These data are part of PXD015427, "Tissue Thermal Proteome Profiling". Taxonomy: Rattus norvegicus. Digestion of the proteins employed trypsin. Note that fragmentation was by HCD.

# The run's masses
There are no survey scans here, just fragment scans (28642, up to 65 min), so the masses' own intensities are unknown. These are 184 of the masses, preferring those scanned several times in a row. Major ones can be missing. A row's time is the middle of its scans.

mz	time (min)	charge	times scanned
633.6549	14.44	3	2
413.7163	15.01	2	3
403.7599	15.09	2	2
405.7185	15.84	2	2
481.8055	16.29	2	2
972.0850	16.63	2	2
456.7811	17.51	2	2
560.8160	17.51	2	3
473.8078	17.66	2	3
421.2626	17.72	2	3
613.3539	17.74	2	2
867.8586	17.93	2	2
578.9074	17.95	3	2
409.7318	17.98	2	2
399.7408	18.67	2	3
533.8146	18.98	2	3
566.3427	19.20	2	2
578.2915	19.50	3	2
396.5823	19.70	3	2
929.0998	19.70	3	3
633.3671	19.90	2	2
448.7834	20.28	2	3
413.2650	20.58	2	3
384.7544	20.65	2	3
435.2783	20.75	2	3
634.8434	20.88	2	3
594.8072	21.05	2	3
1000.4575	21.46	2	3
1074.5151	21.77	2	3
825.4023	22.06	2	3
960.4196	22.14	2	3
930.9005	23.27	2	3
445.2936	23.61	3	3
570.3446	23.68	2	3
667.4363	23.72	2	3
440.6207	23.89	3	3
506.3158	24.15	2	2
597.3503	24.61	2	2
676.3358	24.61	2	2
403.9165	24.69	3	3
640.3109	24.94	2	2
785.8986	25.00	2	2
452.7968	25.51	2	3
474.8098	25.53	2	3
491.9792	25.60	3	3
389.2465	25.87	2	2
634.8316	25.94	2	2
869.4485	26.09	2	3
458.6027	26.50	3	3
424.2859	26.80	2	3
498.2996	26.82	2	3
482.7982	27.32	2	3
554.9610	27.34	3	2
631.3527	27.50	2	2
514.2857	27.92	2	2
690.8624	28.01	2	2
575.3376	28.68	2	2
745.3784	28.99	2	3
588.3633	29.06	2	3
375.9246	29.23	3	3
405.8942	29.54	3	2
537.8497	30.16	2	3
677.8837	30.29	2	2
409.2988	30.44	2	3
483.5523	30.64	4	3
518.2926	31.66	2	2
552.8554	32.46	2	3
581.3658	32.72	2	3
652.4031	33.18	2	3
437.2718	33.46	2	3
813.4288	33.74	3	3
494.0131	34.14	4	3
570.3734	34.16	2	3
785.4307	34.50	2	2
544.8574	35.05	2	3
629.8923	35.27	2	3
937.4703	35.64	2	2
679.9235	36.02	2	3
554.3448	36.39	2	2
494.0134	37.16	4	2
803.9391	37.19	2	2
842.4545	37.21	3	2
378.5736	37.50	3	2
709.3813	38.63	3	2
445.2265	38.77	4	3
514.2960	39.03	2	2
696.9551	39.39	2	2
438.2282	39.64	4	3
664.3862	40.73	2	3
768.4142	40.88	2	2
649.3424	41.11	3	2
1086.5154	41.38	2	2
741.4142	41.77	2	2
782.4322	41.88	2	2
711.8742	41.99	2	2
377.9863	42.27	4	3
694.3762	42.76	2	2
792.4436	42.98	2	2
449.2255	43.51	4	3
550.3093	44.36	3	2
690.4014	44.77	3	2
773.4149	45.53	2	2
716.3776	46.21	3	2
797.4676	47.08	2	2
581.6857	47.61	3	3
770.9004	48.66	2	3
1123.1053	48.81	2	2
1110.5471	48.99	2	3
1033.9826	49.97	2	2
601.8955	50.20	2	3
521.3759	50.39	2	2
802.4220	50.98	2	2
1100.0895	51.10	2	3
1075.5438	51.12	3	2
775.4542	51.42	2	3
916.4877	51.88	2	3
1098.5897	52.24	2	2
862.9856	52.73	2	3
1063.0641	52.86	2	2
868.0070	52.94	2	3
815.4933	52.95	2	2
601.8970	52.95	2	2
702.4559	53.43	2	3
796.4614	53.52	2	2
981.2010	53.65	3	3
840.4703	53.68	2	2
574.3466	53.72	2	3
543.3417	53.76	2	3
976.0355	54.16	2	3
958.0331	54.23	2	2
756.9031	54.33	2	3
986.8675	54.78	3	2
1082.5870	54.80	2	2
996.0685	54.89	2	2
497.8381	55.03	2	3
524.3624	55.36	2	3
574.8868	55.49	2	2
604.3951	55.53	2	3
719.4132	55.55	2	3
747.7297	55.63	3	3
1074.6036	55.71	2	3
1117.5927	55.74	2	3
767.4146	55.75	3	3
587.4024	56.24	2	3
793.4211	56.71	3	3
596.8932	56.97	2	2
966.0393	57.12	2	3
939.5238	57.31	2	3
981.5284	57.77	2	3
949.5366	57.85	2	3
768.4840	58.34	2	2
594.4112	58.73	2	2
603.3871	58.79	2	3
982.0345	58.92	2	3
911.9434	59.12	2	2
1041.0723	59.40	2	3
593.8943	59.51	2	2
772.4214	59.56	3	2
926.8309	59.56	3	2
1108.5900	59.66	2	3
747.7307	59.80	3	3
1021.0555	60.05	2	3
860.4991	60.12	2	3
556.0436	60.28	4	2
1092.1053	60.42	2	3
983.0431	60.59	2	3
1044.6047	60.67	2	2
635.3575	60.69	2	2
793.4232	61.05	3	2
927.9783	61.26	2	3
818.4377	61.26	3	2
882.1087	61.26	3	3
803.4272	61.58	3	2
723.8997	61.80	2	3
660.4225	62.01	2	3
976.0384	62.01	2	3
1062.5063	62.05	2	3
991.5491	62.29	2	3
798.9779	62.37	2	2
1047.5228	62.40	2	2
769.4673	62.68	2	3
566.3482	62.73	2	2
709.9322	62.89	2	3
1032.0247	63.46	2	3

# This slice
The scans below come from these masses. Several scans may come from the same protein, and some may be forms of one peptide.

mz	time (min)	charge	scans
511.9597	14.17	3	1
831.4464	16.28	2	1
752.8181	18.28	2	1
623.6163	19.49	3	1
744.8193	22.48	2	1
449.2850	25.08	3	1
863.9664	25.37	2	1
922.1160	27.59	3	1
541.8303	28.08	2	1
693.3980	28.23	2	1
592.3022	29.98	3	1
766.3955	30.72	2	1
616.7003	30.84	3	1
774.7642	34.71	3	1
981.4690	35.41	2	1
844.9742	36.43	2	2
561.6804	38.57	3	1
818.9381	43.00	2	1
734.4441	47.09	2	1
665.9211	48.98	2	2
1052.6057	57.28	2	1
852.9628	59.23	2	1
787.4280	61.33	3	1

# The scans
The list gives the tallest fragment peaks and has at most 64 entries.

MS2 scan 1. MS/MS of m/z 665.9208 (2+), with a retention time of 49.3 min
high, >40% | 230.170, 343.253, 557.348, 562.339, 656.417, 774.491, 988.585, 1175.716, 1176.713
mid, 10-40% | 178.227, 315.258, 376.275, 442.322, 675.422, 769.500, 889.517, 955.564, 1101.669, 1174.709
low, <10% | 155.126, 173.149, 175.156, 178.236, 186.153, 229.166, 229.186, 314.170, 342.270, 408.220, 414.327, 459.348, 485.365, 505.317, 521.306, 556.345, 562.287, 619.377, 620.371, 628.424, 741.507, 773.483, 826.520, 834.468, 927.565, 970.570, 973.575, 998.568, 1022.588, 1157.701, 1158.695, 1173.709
Peptide: [TMT6plex]-IVDVIGEK[TMT6plex]
Confidence: 0.99
Other possibilities: none close
From: cAMP-dependent protein kinase type II-alpha regulatory subunit (Prkar2a, P12368)
Matched peaks: 230.170 whole tag, 314.170 internal VDV, 315.258 a1, 343.253 b1, 376.275 y1, 414.327 a2, 442.322 b2, 505.317 y2, 557.348 b3, 562.339 y3, 628.424 a4, 656.417 b4, 675.422 y4, 741.507 a5, 769.500 b5, 774.491 y5, 826.520 b6, 889.517 y6, 927.565 a7, 955.564 b7, 970.570 y7-18, 988.585 y7

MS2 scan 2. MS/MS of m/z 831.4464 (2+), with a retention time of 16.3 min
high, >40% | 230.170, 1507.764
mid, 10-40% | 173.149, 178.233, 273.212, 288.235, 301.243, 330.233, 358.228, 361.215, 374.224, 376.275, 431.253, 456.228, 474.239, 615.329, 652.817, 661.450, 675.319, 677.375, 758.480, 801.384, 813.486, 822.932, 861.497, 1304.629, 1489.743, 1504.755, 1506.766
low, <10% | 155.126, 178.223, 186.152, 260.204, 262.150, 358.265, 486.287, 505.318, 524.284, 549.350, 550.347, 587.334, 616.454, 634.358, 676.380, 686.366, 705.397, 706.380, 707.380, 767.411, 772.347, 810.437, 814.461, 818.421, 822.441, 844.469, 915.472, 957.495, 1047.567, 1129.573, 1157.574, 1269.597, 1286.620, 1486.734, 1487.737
Peptide: [TMT6plex]-QQEADRAEEK[TMT6plex]
Confidence: 0.99
Other possibilities: none close
From: Sphingomyelin phosphodiesterase 2 (Smpd2, Q9ET64)
Matched peaks: 230.170 whole tag, 330.233 a1, 358.228 b1, 358.265 y1-18, 376.275 y1, 431.253 y5^2, 486.287 b2, 505.318 y2, 524.284 y7^2, 587.334 a3, 615.329 b3, 634.358 y3, 686.366 b4, 705.397 y4, 822.441 precursor-18^2, 822.932 precursor-17^2, 844.469 y5-17, 861.497 y5, 957.495 b6, 1047.567 y7, 1129.573 a8, 1157.574 b8, 1269.597 b9-17, 1286.620 b9

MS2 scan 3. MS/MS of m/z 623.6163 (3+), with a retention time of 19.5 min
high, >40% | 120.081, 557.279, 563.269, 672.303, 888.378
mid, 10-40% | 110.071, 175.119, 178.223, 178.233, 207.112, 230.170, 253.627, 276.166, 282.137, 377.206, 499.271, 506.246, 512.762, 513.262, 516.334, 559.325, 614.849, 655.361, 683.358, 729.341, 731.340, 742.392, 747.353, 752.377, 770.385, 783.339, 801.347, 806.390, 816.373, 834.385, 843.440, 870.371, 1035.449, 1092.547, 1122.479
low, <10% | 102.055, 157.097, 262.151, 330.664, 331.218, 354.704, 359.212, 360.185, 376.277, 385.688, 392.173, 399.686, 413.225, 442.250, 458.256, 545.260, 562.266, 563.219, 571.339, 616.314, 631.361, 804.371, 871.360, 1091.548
Peptide: [TMT6plex]-M[Oxidation]EGPSSFSEDGSHTR
Confidence: 0.99
Other possibilities: none close
From: Ubiquitin carboxyl-terminal hydrolase 34 (Usp34, A0A8I5ZVK3)
Matched peaks: 102.055 imm E, 110.071 imm H, 120.081 imm F, 175.119 y1, 230.170 whole tag, 276.166 y2, 377.206 b1, 392.173 y7-18^2, 413.225 y3, 442.250 b2-64, 499.271 b3-64, 506.246 b2, 545.260 b3-18, 557.279 y5, 563.269 b3, 672.303 y6, 683.358 b5-64, 729.341 b5-18, 747.353 b5, 770.385 b6-64, 783.339 y7-18, 801.347 y7, 806.390 a6, 816.373 b6-18, 834.385 b6, 870.371 y8-18, 871.360 y8-17, 888.378 y8, 1035.449 y9, 1122.479 y10

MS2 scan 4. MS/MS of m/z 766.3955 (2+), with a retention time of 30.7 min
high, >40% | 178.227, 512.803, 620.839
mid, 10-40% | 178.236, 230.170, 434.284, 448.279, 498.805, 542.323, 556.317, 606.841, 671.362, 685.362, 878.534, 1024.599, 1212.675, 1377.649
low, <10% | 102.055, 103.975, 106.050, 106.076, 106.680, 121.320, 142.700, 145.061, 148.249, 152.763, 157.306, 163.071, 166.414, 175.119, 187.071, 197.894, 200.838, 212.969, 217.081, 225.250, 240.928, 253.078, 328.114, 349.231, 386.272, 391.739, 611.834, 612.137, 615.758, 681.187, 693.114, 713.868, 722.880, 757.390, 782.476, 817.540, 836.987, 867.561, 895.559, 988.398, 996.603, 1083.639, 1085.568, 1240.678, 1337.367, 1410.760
Peptide: [TMT6plex]-REPLGLESEEGS
Confidence: 0.99
Other possibilities: none close
From: Ring finger protein 25 (Rnf25, A0ABK0LA20)
Matched peaks: 102.055 imm E, 106.050 y1, 145.061 y2-18, 163.071 y2, 230.170 whole tag, 386.272 b1, 448.279 b6^2, 512.803 b7^2, 556.317 b8^2, 611.834 b9-18^2, 620.839 b9^2, 685.362 b10^2, 713.868 b11^2, 757.390 precursor-18^2, 782.476 b5, 867.561 a6, 878.534 b6-17, 895.559 b6, 996.603 a7, 1024.599 b7, 1212.675 a9, 1240.678 b9

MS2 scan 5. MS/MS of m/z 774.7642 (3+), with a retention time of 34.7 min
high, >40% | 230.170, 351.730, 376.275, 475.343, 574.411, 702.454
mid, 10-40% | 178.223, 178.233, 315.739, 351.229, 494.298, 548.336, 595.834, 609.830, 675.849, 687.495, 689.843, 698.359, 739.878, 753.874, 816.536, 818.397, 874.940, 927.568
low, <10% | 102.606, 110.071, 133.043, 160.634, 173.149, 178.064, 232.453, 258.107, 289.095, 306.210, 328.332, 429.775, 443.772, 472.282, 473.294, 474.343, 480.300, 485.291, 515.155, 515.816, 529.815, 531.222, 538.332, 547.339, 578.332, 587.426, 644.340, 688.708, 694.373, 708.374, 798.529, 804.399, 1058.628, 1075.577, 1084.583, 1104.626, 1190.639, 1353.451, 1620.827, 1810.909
Peptide: [TMT6plex]-K[TMT6plex]DPSTAC[Carbamidomethyl]C[Carbamidomethyl]QELVVK[TMT6plex]
Confidence: 0.99
Other possibilities: none close
From: Dynein axonemal assembly factor 6 (Dnaaf6, A0ABK0M234)
Matched peaks: 133.043 imm C(cam), 230.170 whole tag, 258.107 internal QE, 289.095 internal C[Carbamidomethyl]Q, 351.730 b2^2, 376.275 y1, 443.772 b4^2, 475.343 y2, 485.291 b5-18^2, 494.298 b5^2, 529.815 b6^2, 531.222 internal C[Carbamidomethyl]QEL, 574.411 y3, 587.426 b1, 609.830 b7^2, 687.495 y4, 689.843 b8^2, 702.454 b2, 753.874 b9^2, 798.529 y5-18, 816.536 y5, 818.397 b10^2, 874.940 b11^2, 927.568 y6-17, 1058.628 b6, 1104.626 y7, 1620.827 y12

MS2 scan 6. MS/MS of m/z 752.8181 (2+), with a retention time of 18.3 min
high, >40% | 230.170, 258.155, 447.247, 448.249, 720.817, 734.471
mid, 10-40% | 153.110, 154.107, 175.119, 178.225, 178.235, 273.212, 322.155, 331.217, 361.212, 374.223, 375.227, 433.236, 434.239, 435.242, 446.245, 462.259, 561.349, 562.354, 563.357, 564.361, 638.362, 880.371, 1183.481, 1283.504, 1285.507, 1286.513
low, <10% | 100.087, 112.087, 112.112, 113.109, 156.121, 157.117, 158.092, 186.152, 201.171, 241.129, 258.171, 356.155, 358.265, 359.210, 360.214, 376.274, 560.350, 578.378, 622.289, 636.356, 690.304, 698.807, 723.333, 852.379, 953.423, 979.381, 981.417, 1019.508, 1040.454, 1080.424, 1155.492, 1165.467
Peptide: [TMT6plex]-MTC[Carbamidomethyl]EETSDM[Oxidation]R
Confidence: 0.90
Other possibilities: none close
From: Hyaluronidase PH-20 (Spam1, Q62803)
Matched peaks: 112.087 imm R-17, 158.092 y1-17, 175.119 y1, 230.170 whole tag, 258.155 y2-64, 322.155 y2, 361.212 b1, 462.259 b2, 622.289 b3, 690.304 y6-64, 720.817 precursor-64^2, 852.379 a5, 880.371 b5, 953.423 a6, 979.381 y8-64, 981.417 b6, 1080.424 y9-64, 1155.492 a8, 1165.467 b8-18, 1183.481 b8

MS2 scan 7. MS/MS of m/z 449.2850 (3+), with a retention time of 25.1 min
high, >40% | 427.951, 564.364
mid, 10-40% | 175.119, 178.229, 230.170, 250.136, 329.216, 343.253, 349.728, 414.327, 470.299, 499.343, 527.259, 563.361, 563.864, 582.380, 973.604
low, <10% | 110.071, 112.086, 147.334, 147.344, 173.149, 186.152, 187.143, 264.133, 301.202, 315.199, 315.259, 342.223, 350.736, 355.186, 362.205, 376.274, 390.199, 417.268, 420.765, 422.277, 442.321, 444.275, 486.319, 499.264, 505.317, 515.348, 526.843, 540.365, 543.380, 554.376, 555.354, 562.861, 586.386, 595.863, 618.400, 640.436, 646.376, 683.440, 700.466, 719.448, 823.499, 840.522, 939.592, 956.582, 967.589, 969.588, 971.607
Peptide: [TMT6plex]-LVGM[Oxidation]PAK[TMT6plex]R
Confidence: 0.95
Other possibilities: none close
From: Stress-70 protein, mitochondrial (Hspa9, P48721)
Matched peaks: 112.086 imm R-17, 175.119 y1, 230.170 whole tag, 315.259 a1, 342.223 y4-17^2, 343.253 b1, 350.736 y4^2, 414.327 a2, 427.951 precursor-64^3, 442.321 b2, 499.343 b3, 515.348 y2-17, 582.380 b4-64, 586.386 y3-17, 646.376 b4, 683.440 y4-17, 700.466 y4, 840.522 y6-64, 939.592 y7-64

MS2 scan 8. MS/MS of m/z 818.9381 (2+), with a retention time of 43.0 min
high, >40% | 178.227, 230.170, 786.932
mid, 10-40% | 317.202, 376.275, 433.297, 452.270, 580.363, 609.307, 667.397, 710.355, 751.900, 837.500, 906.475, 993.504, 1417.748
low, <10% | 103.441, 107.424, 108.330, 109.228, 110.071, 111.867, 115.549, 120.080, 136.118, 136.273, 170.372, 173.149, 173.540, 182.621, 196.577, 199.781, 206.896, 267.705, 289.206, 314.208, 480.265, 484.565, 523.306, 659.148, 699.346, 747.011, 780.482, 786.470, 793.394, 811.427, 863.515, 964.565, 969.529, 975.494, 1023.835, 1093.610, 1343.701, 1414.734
Peptide: [TMT6plex]-SYETM[Oxidation]LSFGK[TMT6plex]
Confidence: 0.99
Other possibilities: none close
From: Receptor expression-enhancing protein 4 (Reep4, Q4QQW1)
Matched peaks: 120.080 imm F, 230.170 whole tag, 289.206 a1, 317.202 b1, 376.275 y1, 433.297 y2, 452.270 a2, 480.265 b2, 580.363 y3, 609.307 b3, 667.397 y4, 710.355 b4, 780.482 y5, 786.932 precursor-64^2, 793.394 b5-64, 863.515 y6-64, 906.475 b6-64, 964.565 y7-64, 993.504 b7-64, 1093.610 y8-64

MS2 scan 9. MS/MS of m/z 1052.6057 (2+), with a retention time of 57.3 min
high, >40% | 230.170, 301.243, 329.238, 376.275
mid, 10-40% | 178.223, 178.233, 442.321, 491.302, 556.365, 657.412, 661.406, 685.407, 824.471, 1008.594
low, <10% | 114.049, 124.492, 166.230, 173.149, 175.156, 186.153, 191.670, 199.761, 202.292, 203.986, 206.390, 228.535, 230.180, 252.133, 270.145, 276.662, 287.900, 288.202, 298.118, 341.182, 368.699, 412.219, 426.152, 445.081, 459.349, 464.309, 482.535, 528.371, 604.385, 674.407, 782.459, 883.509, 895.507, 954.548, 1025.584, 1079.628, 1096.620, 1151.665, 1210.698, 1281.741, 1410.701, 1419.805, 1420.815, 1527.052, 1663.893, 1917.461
Peptide: [TMT6plex]-VINEPTAAALAYGLDK[TMT6plex]
Confidence: 0.99
Other possibilities: none close
From: Stress-70 protein, mitochondrial (Hspa9, P48721)
Matched peaks: 230.170 whole tag, 252.133 internal PTA-18, 270.145 internal PTA, 301.243 a1, 329.238 b1, 341.182 internal PTAA, 376.275 y1, 412.219 internal PTAAA, 442.321 b2, 491.302 y2, 528.371 a3, 556.365 b3, 604.385 y3, 657.412 a4, 661.406 y4, 685.407 b4, 782.459 b5, 824.471 y5, 883.509 b6, 895.507 y6, 954.548 b7, 1008.594 y7, 1025.584 b8, 1079.628 y8, 1096.620 b9, 1419.805 y12

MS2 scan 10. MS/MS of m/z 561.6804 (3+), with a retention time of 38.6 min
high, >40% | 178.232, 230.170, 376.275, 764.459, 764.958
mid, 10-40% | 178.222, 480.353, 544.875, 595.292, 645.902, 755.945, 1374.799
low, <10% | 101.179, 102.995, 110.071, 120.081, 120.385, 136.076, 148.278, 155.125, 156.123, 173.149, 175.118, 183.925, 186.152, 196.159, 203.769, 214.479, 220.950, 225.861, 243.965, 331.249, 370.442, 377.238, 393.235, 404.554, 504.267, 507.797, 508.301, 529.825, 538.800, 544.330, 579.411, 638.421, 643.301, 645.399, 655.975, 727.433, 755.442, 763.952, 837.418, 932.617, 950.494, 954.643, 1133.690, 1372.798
Peptide: [TMT6plex]-YSDELLK[TMT6plex]K[TMT6plex]
Confidence: 0.99
Other possibilities: none close
From: Queuosine 5'-phosphate N-glycosylase/hydrolase (Qng1, A6KAK3)
Matched peaks: 136.076 imm Y, 230.170 whole tag, 376.275 y1, 393.235 b1, 480.353 y4^2, 544.875 y5^2, 595.292 b3, 645.902 y7^2, 837.418 b5, 950.494 b6

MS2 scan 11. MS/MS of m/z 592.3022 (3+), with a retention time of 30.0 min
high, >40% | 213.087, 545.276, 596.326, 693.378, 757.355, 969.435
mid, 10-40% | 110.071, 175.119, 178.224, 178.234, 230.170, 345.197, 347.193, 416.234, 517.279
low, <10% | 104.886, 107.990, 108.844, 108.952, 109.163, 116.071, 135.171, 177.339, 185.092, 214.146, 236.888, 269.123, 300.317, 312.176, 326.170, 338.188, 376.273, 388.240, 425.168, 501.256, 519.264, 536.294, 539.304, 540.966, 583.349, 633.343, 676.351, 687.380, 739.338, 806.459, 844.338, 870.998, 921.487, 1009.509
Peptide: [TMT6plex]-DAEPDPDLPGGGLHR
Confidence: 0.99
Other possibilities: none close
From: Zinc finger protein 593 (Zfp593, F7FMG9)
Matched peaks: 110.071 imm H, 175.119 y1, 185.092 internal PD-28, 213.087 internal PD, 230.170 whole tag, 269.123 internal PGGG, 312.176 y2, 326.170 internal PDL, 345.197 b1, 347.193 y7^2, 388.240 a2, 416.234 b2, 425.168 internal PDPD, 501.256 y10-17^2, 517.279 a3, 519.264 internal PGGGLH, 539.304 y5, 545.276 b3, 596.326 y6, 676.351 y7-17, 693.378 y7, 739.338 b5-18, 757.355 b5, 806.459 y8, 921.487 y9, 969.435 b7

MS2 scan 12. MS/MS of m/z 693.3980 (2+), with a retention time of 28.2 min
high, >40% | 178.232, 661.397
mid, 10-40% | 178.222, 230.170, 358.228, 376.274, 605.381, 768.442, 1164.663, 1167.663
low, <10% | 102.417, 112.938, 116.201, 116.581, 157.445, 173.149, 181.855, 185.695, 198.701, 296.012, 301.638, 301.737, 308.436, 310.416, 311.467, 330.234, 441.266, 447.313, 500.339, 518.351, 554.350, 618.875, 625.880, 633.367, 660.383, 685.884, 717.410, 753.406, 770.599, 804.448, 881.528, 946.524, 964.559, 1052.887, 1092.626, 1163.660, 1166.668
Peptide: [TMT6plex]-QM[Oxidation]IYSAAK[TMT6plex]
Confidence: 0.99
Other possibilities: none close
From: Protein PRRC1 (Prrc1, Q3T1I4)
Matched peaks: 230.170 whole tag, 330.234 a1, 358.228 b1, 376.274 y1, 441.266 y6^2, 447.313 y2, 500.339 y3-18, 518.351 y3, 554.350 b3-64, 605.381 y4, 661.397 precursor-64^2, 717.410 b4-64, 768.442 y5, 804.448 b5-64, 881.528 y6, 964.559 y7-64

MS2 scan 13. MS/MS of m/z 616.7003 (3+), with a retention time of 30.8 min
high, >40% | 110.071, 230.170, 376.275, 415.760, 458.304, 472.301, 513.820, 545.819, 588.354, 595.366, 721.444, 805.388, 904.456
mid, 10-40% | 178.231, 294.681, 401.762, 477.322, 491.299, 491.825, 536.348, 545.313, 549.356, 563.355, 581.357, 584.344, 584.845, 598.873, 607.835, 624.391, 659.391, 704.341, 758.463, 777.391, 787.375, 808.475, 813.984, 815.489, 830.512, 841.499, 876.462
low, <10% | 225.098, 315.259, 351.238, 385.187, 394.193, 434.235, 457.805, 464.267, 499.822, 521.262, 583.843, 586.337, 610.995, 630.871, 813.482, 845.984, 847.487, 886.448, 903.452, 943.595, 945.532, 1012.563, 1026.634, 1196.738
Peptide: [TMT6plex]-K[TMT6plex]NEIM[Oxidation]VAPDK[TMT6plex]
Confidence: 0.99
Other possibilities: none close
From: Dynein light chain roadblock-type 1 (Dynlrb1, P62628)
Matched peaks: 230.170 whole tag, 294.681 y3^2, 351.238 b2^2, 376.275 y1, 415.760 b3^2, 472.301 b4^2, 491.299 y2, 545.819 b5^2, 588.354 y3, 595.366 precursor-64^3, 630.871 b7^2, 659.391 y4, 758.463 y5, 813.482 b3-17, 830.512 b3, 841.499 y6-64, 943.595 b4, 1026.634 b5-64, 1196.738 b7-64
Likely interfering peptide: [TMT6plex]-SANDSTVHSPFTK[TMT6plex]/3 at m/z 617.00, with 477.322 y2, 624.391 y3, 704.341 b5, 721.444 y4, 805.388 b6, 808.475 y5, 904.456 b7, 945.532 y6

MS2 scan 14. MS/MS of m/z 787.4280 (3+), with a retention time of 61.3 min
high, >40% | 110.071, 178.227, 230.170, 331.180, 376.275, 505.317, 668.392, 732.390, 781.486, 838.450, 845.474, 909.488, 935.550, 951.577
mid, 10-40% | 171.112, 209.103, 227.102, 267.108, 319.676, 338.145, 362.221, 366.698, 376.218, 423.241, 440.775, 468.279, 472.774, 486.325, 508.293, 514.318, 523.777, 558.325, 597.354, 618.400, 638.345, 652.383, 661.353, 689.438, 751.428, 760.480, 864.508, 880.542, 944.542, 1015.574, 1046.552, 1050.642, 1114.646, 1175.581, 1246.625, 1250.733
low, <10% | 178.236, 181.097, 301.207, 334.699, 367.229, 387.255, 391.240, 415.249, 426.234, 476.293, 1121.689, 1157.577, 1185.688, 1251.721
Peptide: [TMT6plex]-ANVM[Oxidation]ALVAVAEHAGEFEK[TMT6plex]
Confidence: 0.99
Other possibilities: none close
From: TatD DNase domain containing 3 (Tatdn3, M0R5U3)
Matched peaks: 110.071 imm H, 171.112 internal VA, 209.103 internal HA, 230.170 whole tag, 267.108 internal EH, 301.207 b1, 338.145 internal AEH, 376.275 y1, 387.255 a2, 415.249 b2, 486.325 a3, 505.317 y2, 514.318 b3, 523.777 y7^2, 597.354 b4-64, 652.383 y3, 661.353 b4, 668.392 b5-64, 732.390 b5, 838.450 y5, 845.474 b6, 880.542 b7-64, 909.488 y6, 944.542 b7, 951.577 b8-64, 1015.574 b8, 1046.552 y7, 1050.642 b9-64, 1114.646 b9, 1121.689 b10-64, 1157.577 y8-18, 1175.581 y8, 1185.688 b10, 1246.625 y9, 1250.733 b11-64
Likely interfering peptide: [TMT6plex]-GHVDILAPTVQELAALEK[TMT6plex]/3 at m/z 788.13, with 618.400 y3, 638.345 b4, 689.438 y4, 751.428 b5, 760.480 y5, 864.508 b6, 935.550 b7

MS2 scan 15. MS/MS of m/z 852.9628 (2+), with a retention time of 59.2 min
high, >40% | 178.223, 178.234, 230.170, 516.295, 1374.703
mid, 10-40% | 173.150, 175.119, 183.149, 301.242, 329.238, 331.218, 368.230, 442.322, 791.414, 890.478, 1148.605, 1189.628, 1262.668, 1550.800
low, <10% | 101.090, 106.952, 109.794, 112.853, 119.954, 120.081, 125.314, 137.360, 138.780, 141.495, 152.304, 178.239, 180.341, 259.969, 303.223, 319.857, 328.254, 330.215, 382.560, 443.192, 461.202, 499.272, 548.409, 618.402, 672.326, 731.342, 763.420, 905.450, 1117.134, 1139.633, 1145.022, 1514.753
Peptide: [TMT6plex]-TPESFVLADMPIR
Confidence: 0.99
Other possibilities: none close
From: Tyrosine-protein phosphatase non-receptor type 12 (Ptpn12, A6K5C4)
Matched peaks: 120.081 imm F, 175.119 y1, 230.170 whole tag, 303.223 a1, 331.218 b1, 368.230 y3-17, 461.202 internal PESF, 499.272 y4-17, 516.295 y4, 763.420 a5, 791.414 b5, 890.478 b6, 1148.605 y10, 1189.628 b9, 1374.703 y12

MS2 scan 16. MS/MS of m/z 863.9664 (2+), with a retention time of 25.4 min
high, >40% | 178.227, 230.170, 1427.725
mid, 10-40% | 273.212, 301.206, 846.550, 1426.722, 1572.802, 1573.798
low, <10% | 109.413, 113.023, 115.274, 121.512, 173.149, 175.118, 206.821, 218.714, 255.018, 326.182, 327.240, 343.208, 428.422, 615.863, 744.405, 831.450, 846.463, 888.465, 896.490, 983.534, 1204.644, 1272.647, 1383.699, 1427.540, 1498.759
Peptide: [TMT6plex]-APTGSTSGPQGTLPAR
Confidence: 0.90
Other possibilities: none close
From: Death-inducer obliterator 1 (Dido1, A0A8I5ZXE0)
Matched peaks: 175.118 y1, 230.170 whole tag, 273.212 a1, 301.206 b1, 326.182 y3-17, 343.208 y3, 744.405 b6, 831.450 b7, 888.465 b8, 896.490 y9, 983.534 y10, 1426.722 y15

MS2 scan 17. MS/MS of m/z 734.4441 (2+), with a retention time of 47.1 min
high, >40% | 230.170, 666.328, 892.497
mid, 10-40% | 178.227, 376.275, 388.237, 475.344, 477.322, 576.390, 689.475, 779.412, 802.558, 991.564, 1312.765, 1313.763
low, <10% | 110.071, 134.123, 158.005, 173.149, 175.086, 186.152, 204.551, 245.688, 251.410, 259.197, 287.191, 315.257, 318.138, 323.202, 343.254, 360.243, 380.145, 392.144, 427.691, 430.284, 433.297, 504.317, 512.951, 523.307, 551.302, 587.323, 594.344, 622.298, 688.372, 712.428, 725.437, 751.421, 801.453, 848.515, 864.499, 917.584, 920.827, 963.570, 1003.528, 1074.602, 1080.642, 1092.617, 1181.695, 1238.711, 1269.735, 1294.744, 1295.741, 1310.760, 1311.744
Peptide: [TMT6plex]-GTYDILVTK[TMT6plex]
Confidence: 0.99
Other possibilities: none close
From: cAMP-dependent protein kinase type II-alpha regulatory subunit (Prkar2a, P12368)
Matched peaks: 230.170 whole tag, 259.197 a1, 287.191 b1, 360.243 a2, 376.275 y1, 380.145 internal TYD, 388.237 b2, 477.322 y2, 523.307 a3, 551.302 b3, 576.390 y3, 666.328 b4, 689.475 y4, 725.437 precursor-18^2, 751.421 a5, 779.412 b5, 802.558 y5, 864.499 a6, 892.497 b6, 917.584 y6, 963.570 a7, 991.564 b7, 1074.602 b8-18, 1080.642 y7, 1092.617 b8, 1181.695 y8

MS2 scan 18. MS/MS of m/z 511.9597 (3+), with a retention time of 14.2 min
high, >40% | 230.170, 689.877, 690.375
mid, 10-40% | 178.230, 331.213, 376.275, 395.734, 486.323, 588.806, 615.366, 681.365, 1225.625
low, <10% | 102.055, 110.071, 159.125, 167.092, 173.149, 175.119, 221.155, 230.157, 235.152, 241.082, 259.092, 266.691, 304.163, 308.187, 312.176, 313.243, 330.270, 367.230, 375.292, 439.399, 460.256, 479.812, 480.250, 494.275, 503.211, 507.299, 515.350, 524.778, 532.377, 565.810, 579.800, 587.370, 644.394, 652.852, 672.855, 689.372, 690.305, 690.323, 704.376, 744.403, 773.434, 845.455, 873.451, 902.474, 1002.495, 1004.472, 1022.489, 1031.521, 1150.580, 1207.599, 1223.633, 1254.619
Peptide: [TMT6plex]-KQEEEERK[TMT6plex]
Confidence: 0.55
Other possibilities: K[TMT6plex]QEEEERK[TMT6plex] (0.40)
From: Unconventional myosin-VI (Myo6, A0A8I6ACM8)
Matched peaks (top candidate): 102.055 imm E, 230.170 whole tag, 235.152 b2-17^2, 266.691 y2^2, 308.187 b3^2, 330.270 a1, 331.213 y3^2, 376.275 y1, 395.734 y4^2, 460.256 y5^2, 486.323 b2, 515.350 y2-17, 524.778 y6^2, 532.377 y2, 579.800 b7^2, 587.370 a3, 588.806 y7^2, 615.366 b3, 644.394 y3-17, 744.403 b4, 773.434 y4-17, 845.455 a5, 873.451 b5, 902.474 y5-17, 1002.495 b6, 1031.521 y6-17

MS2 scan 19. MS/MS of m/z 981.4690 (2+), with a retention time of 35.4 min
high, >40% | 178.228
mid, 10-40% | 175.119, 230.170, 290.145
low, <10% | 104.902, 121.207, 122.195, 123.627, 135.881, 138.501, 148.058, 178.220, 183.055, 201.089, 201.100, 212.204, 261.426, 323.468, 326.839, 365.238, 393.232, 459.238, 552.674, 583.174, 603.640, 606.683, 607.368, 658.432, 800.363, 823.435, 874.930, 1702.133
Peptide: [TMT6plex]-YLTESYGTGQDIDDR
Confidence: 0.80
Other possibilities: none close
From: Unconventional myosin-VI (Myo6, A0A8I6ACM8), if the peptide is right
Matched peaks: 175.119 y1, 230.170 whole tag, 290.145 y2, 365.238 a1, 393.232 b1, 607.368 b3, 800.363 y7-18, 823.435 b5

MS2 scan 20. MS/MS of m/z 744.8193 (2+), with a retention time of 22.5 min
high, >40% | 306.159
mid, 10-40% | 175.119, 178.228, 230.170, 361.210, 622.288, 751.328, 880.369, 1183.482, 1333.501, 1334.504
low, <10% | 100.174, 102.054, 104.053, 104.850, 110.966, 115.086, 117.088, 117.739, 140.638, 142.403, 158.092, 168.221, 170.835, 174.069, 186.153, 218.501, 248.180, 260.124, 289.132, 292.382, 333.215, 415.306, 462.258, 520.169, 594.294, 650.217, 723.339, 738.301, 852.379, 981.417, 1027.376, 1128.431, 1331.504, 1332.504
Compared with scan 6, the neutral mass is about 16.00 Da lighter. The peaks in common include that scan's b1, b2, b3, b5, b6, b8 and y1. Moved by the same mass: scan 6's y2 to 306.159.
Peptide: [TMT6plex]-MTC[Carbamidomethyl]EETSDMR
Confidence: 0.99
Other possibilities: none close
From: Hyaluronidase PH-20 (Spam1, Q62803)
Matched peaks: 102.054 imm E, 104.053 imm M, 158.092 y1-17, 175.119 y1, 230.170 whole tag, 289.132 y2-17, 306.159 y2, 333.215 a1, 361.210 b1, 462.258 b2, 520.169 internal TC[Carbamidomethyl]EE, 594.294 a3, 622.288 b3, 723.339 a4, 738.301 y6, 751.328 b4, 852.379 a5, 880.369 b5, 981.417 b6, 1027.376 y8, 1128.431 y9, 1183.482 b8

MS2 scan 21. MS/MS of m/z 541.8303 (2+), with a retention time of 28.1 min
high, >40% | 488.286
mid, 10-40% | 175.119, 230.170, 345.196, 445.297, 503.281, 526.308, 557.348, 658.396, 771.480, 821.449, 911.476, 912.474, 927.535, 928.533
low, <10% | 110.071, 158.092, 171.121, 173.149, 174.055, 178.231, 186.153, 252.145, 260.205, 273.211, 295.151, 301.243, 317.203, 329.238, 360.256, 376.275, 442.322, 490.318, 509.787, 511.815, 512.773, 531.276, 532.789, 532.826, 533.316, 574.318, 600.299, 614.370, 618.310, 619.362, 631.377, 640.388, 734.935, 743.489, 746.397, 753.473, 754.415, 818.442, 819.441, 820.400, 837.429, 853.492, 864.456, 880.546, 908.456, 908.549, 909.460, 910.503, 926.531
Peptide: [TMT6plex]-VIDTLHR
Confidence: 0.99
Other possibilities: none close
From: Damage-control phosphatase ARMT1 (Armt1, Q6AYT5)
Matched peaks: 110.071 imm H, 158.092 y1-17, 175.119 y1, 230.170 whole tag, 295.151 y2-17, 301.243 a1, 329.238 b1, 442.322 b2, 526.308 y4, 532.826 precursor-18^2, 533.316 precursor-17^2, 557.348 b3, 640.388 b4-18, 658.396 b4, 743.489 a5, 753.473 b5-18, 754.415 y6, 771.480 b5

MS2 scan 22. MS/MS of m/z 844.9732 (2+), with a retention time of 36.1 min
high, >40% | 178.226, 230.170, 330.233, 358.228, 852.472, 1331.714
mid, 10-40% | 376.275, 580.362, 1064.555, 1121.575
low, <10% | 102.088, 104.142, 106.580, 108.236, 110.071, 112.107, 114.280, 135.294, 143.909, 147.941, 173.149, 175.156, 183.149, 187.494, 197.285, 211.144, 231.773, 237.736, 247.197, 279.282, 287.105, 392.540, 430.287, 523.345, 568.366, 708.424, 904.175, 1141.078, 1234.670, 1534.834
Peptide: [TMT6plex]-QPLGPDGSQGFK[TMT6plex]
Confidence: 0.99
Other possibilities: none close
From: SUZ RNA-binding domain-containing (Szrd1, Q5XIA2)
Matched peaks: 183.149 internal PL-28, 211.144 internal PL, 230.170 whole tag, 330.233 a1, 358.228 b1, 376.275 y1, 523.345 y2, 568.366 b3, 580.362 y3, 708.424 y4, 852.472 y6, 1064.555 y8, 1121.575 y9, 1234.670 y10, 1331.714 y11

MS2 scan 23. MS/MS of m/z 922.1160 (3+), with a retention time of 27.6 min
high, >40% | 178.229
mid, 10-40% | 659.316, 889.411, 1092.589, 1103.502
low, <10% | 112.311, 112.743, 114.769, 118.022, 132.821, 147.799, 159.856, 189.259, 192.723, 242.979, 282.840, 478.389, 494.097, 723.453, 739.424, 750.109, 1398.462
Peptide: [TMT6plex]-EGAGDTEVDPSEQQPQQHNLSLR
Confidence: 0.60
Other possibilities: none close
From: Death-inducer obliterator 1 (Dido1, A0A8I5ZXE0), if the peptide is right
Matched peaks: 659.316 b5, 739.424 y6, 889.411 b7, 1092.589 y9, 1103.502 b9

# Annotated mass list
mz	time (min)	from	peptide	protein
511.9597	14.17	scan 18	[TMT6plex]-KQEEEERK[TMT6plex] (site uncertain)	Myo6
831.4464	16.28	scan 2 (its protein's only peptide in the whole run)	[TMT6plex]-QQEADRAEEK[TMT6plex]	Smpd2 (rests on one peptide)
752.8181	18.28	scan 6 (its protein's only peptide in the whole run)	[TMT6plex]-MTC[Carbamidomethyl]EETSDM[Oxidation]R	Spam1 (rests on one peptide)
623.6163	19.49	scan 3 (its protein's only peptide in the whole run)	[TMT6plex]-M[Oxidation]EGPSSFSEDGSHTR	Usp34 (rests on one peptide)
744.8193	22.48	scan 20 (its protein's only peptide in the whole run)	[TMT6plex]-MTC[Carbamidomethyl]EETSDMR	Spam1 (rests on one peptide)
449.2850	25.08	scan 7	[TMT6plex]-LVGM[Oxidation]PAK[TMT6plex]R	Hspa9
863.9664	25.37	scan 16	[TMT6plex]-APTGSTSGPQGTLPAR	Dido1
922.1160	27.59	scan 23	[TMT6plex]-EGAGDTEVDPSEQQPQQHNLSLR (uncertain)	Dido1, if the peptide is right
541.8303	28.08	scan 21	[TMT6plex]-VIDTLHR	Armt1
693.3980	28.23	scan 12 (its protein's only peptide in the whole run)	[TMT6plex]-QM[Oxidation]IYSAAK[TMT6plex]	Prrc1 (rests on one peptide)
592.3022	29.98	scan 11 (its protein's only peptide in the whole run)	[TMT6plex]-DAEPDPDLPGGGLHR	Zfp593 (rests on one peptide)
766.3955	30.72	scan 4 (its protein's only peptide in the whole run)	[TMT6plex]-REPLGLESEEGS	Rnf25 (rests on one peptide)
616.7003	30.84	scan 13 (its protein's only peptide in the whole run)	[TMT6plex]-K[TMT6plex]NEIM[Oxidation]VAPDK[TMT6plex]	Dynlrb1 (rests on one peptide)
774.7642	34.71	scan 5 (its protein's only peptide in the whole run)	[TMT6plex]-K[TMT6plex]DPSTAC[Carbamidomethyl]C[Carbamidomethyl]QELVVK[TMT6plex]	Dnaaf6 (rests on one peptide)
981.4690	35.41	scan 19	[TMT6plex]-YLTESYGTGQDIDDR (uncertain)	Myo6, if the peptide is right
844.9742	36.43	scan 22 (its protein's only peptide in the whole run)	[TMT6plex]-QPLGPDGSQGFK[TMT6plex]	Szrd1 (rests on one peptide)
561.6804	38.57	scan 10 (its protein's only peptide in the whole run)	[TMT6plex]-YSDELLK[TMT6plex]K[TMT6plex]	Qng1 (rests on one peptide)
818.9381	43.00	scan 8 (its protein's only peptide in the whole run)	[TMT6plex]-SYETM[Oxidation]LSFGK[TMT6plex]	Reep4 (rests on one peptide)
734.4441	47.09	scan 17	[TMT6plex]-GTYDILVTK[TMT6plex]	Prkar2a
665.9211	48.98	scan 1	[TMT6plex]-IVDVIGEK[TMT6plex]	Prkar2a
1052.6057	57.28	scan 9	[TMT6plex]-VINEPTAAALAYGLDK[TMT6plex]	Hspa9
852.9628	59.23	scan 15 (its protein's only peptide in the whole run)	[TMT6plex]-TPESFVLADMPIR	Ptpn12 (rests on one peptide)
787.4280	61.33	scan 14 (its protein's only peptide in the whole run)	[TMT6plex]-ANVM[Oxidation]ALVAVAEHAGEFEK[TMT6plex]	Tatdn3 (rests on one peptide)

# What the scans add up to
- Scans 1 and 17: 2 peptides of cAMP-dependent protein kinase type II-alpha regulatory subunit (Prkar2a, P12368). These scans cover residues 179-187 and 270-277 of its 401 residues.
- Scans 7 and 9: 2 peptides of Stress-70 protein, mitochondrial (Hspa9, P48721). These scans cover residues 100-107 and 219-234 of its 679 residues.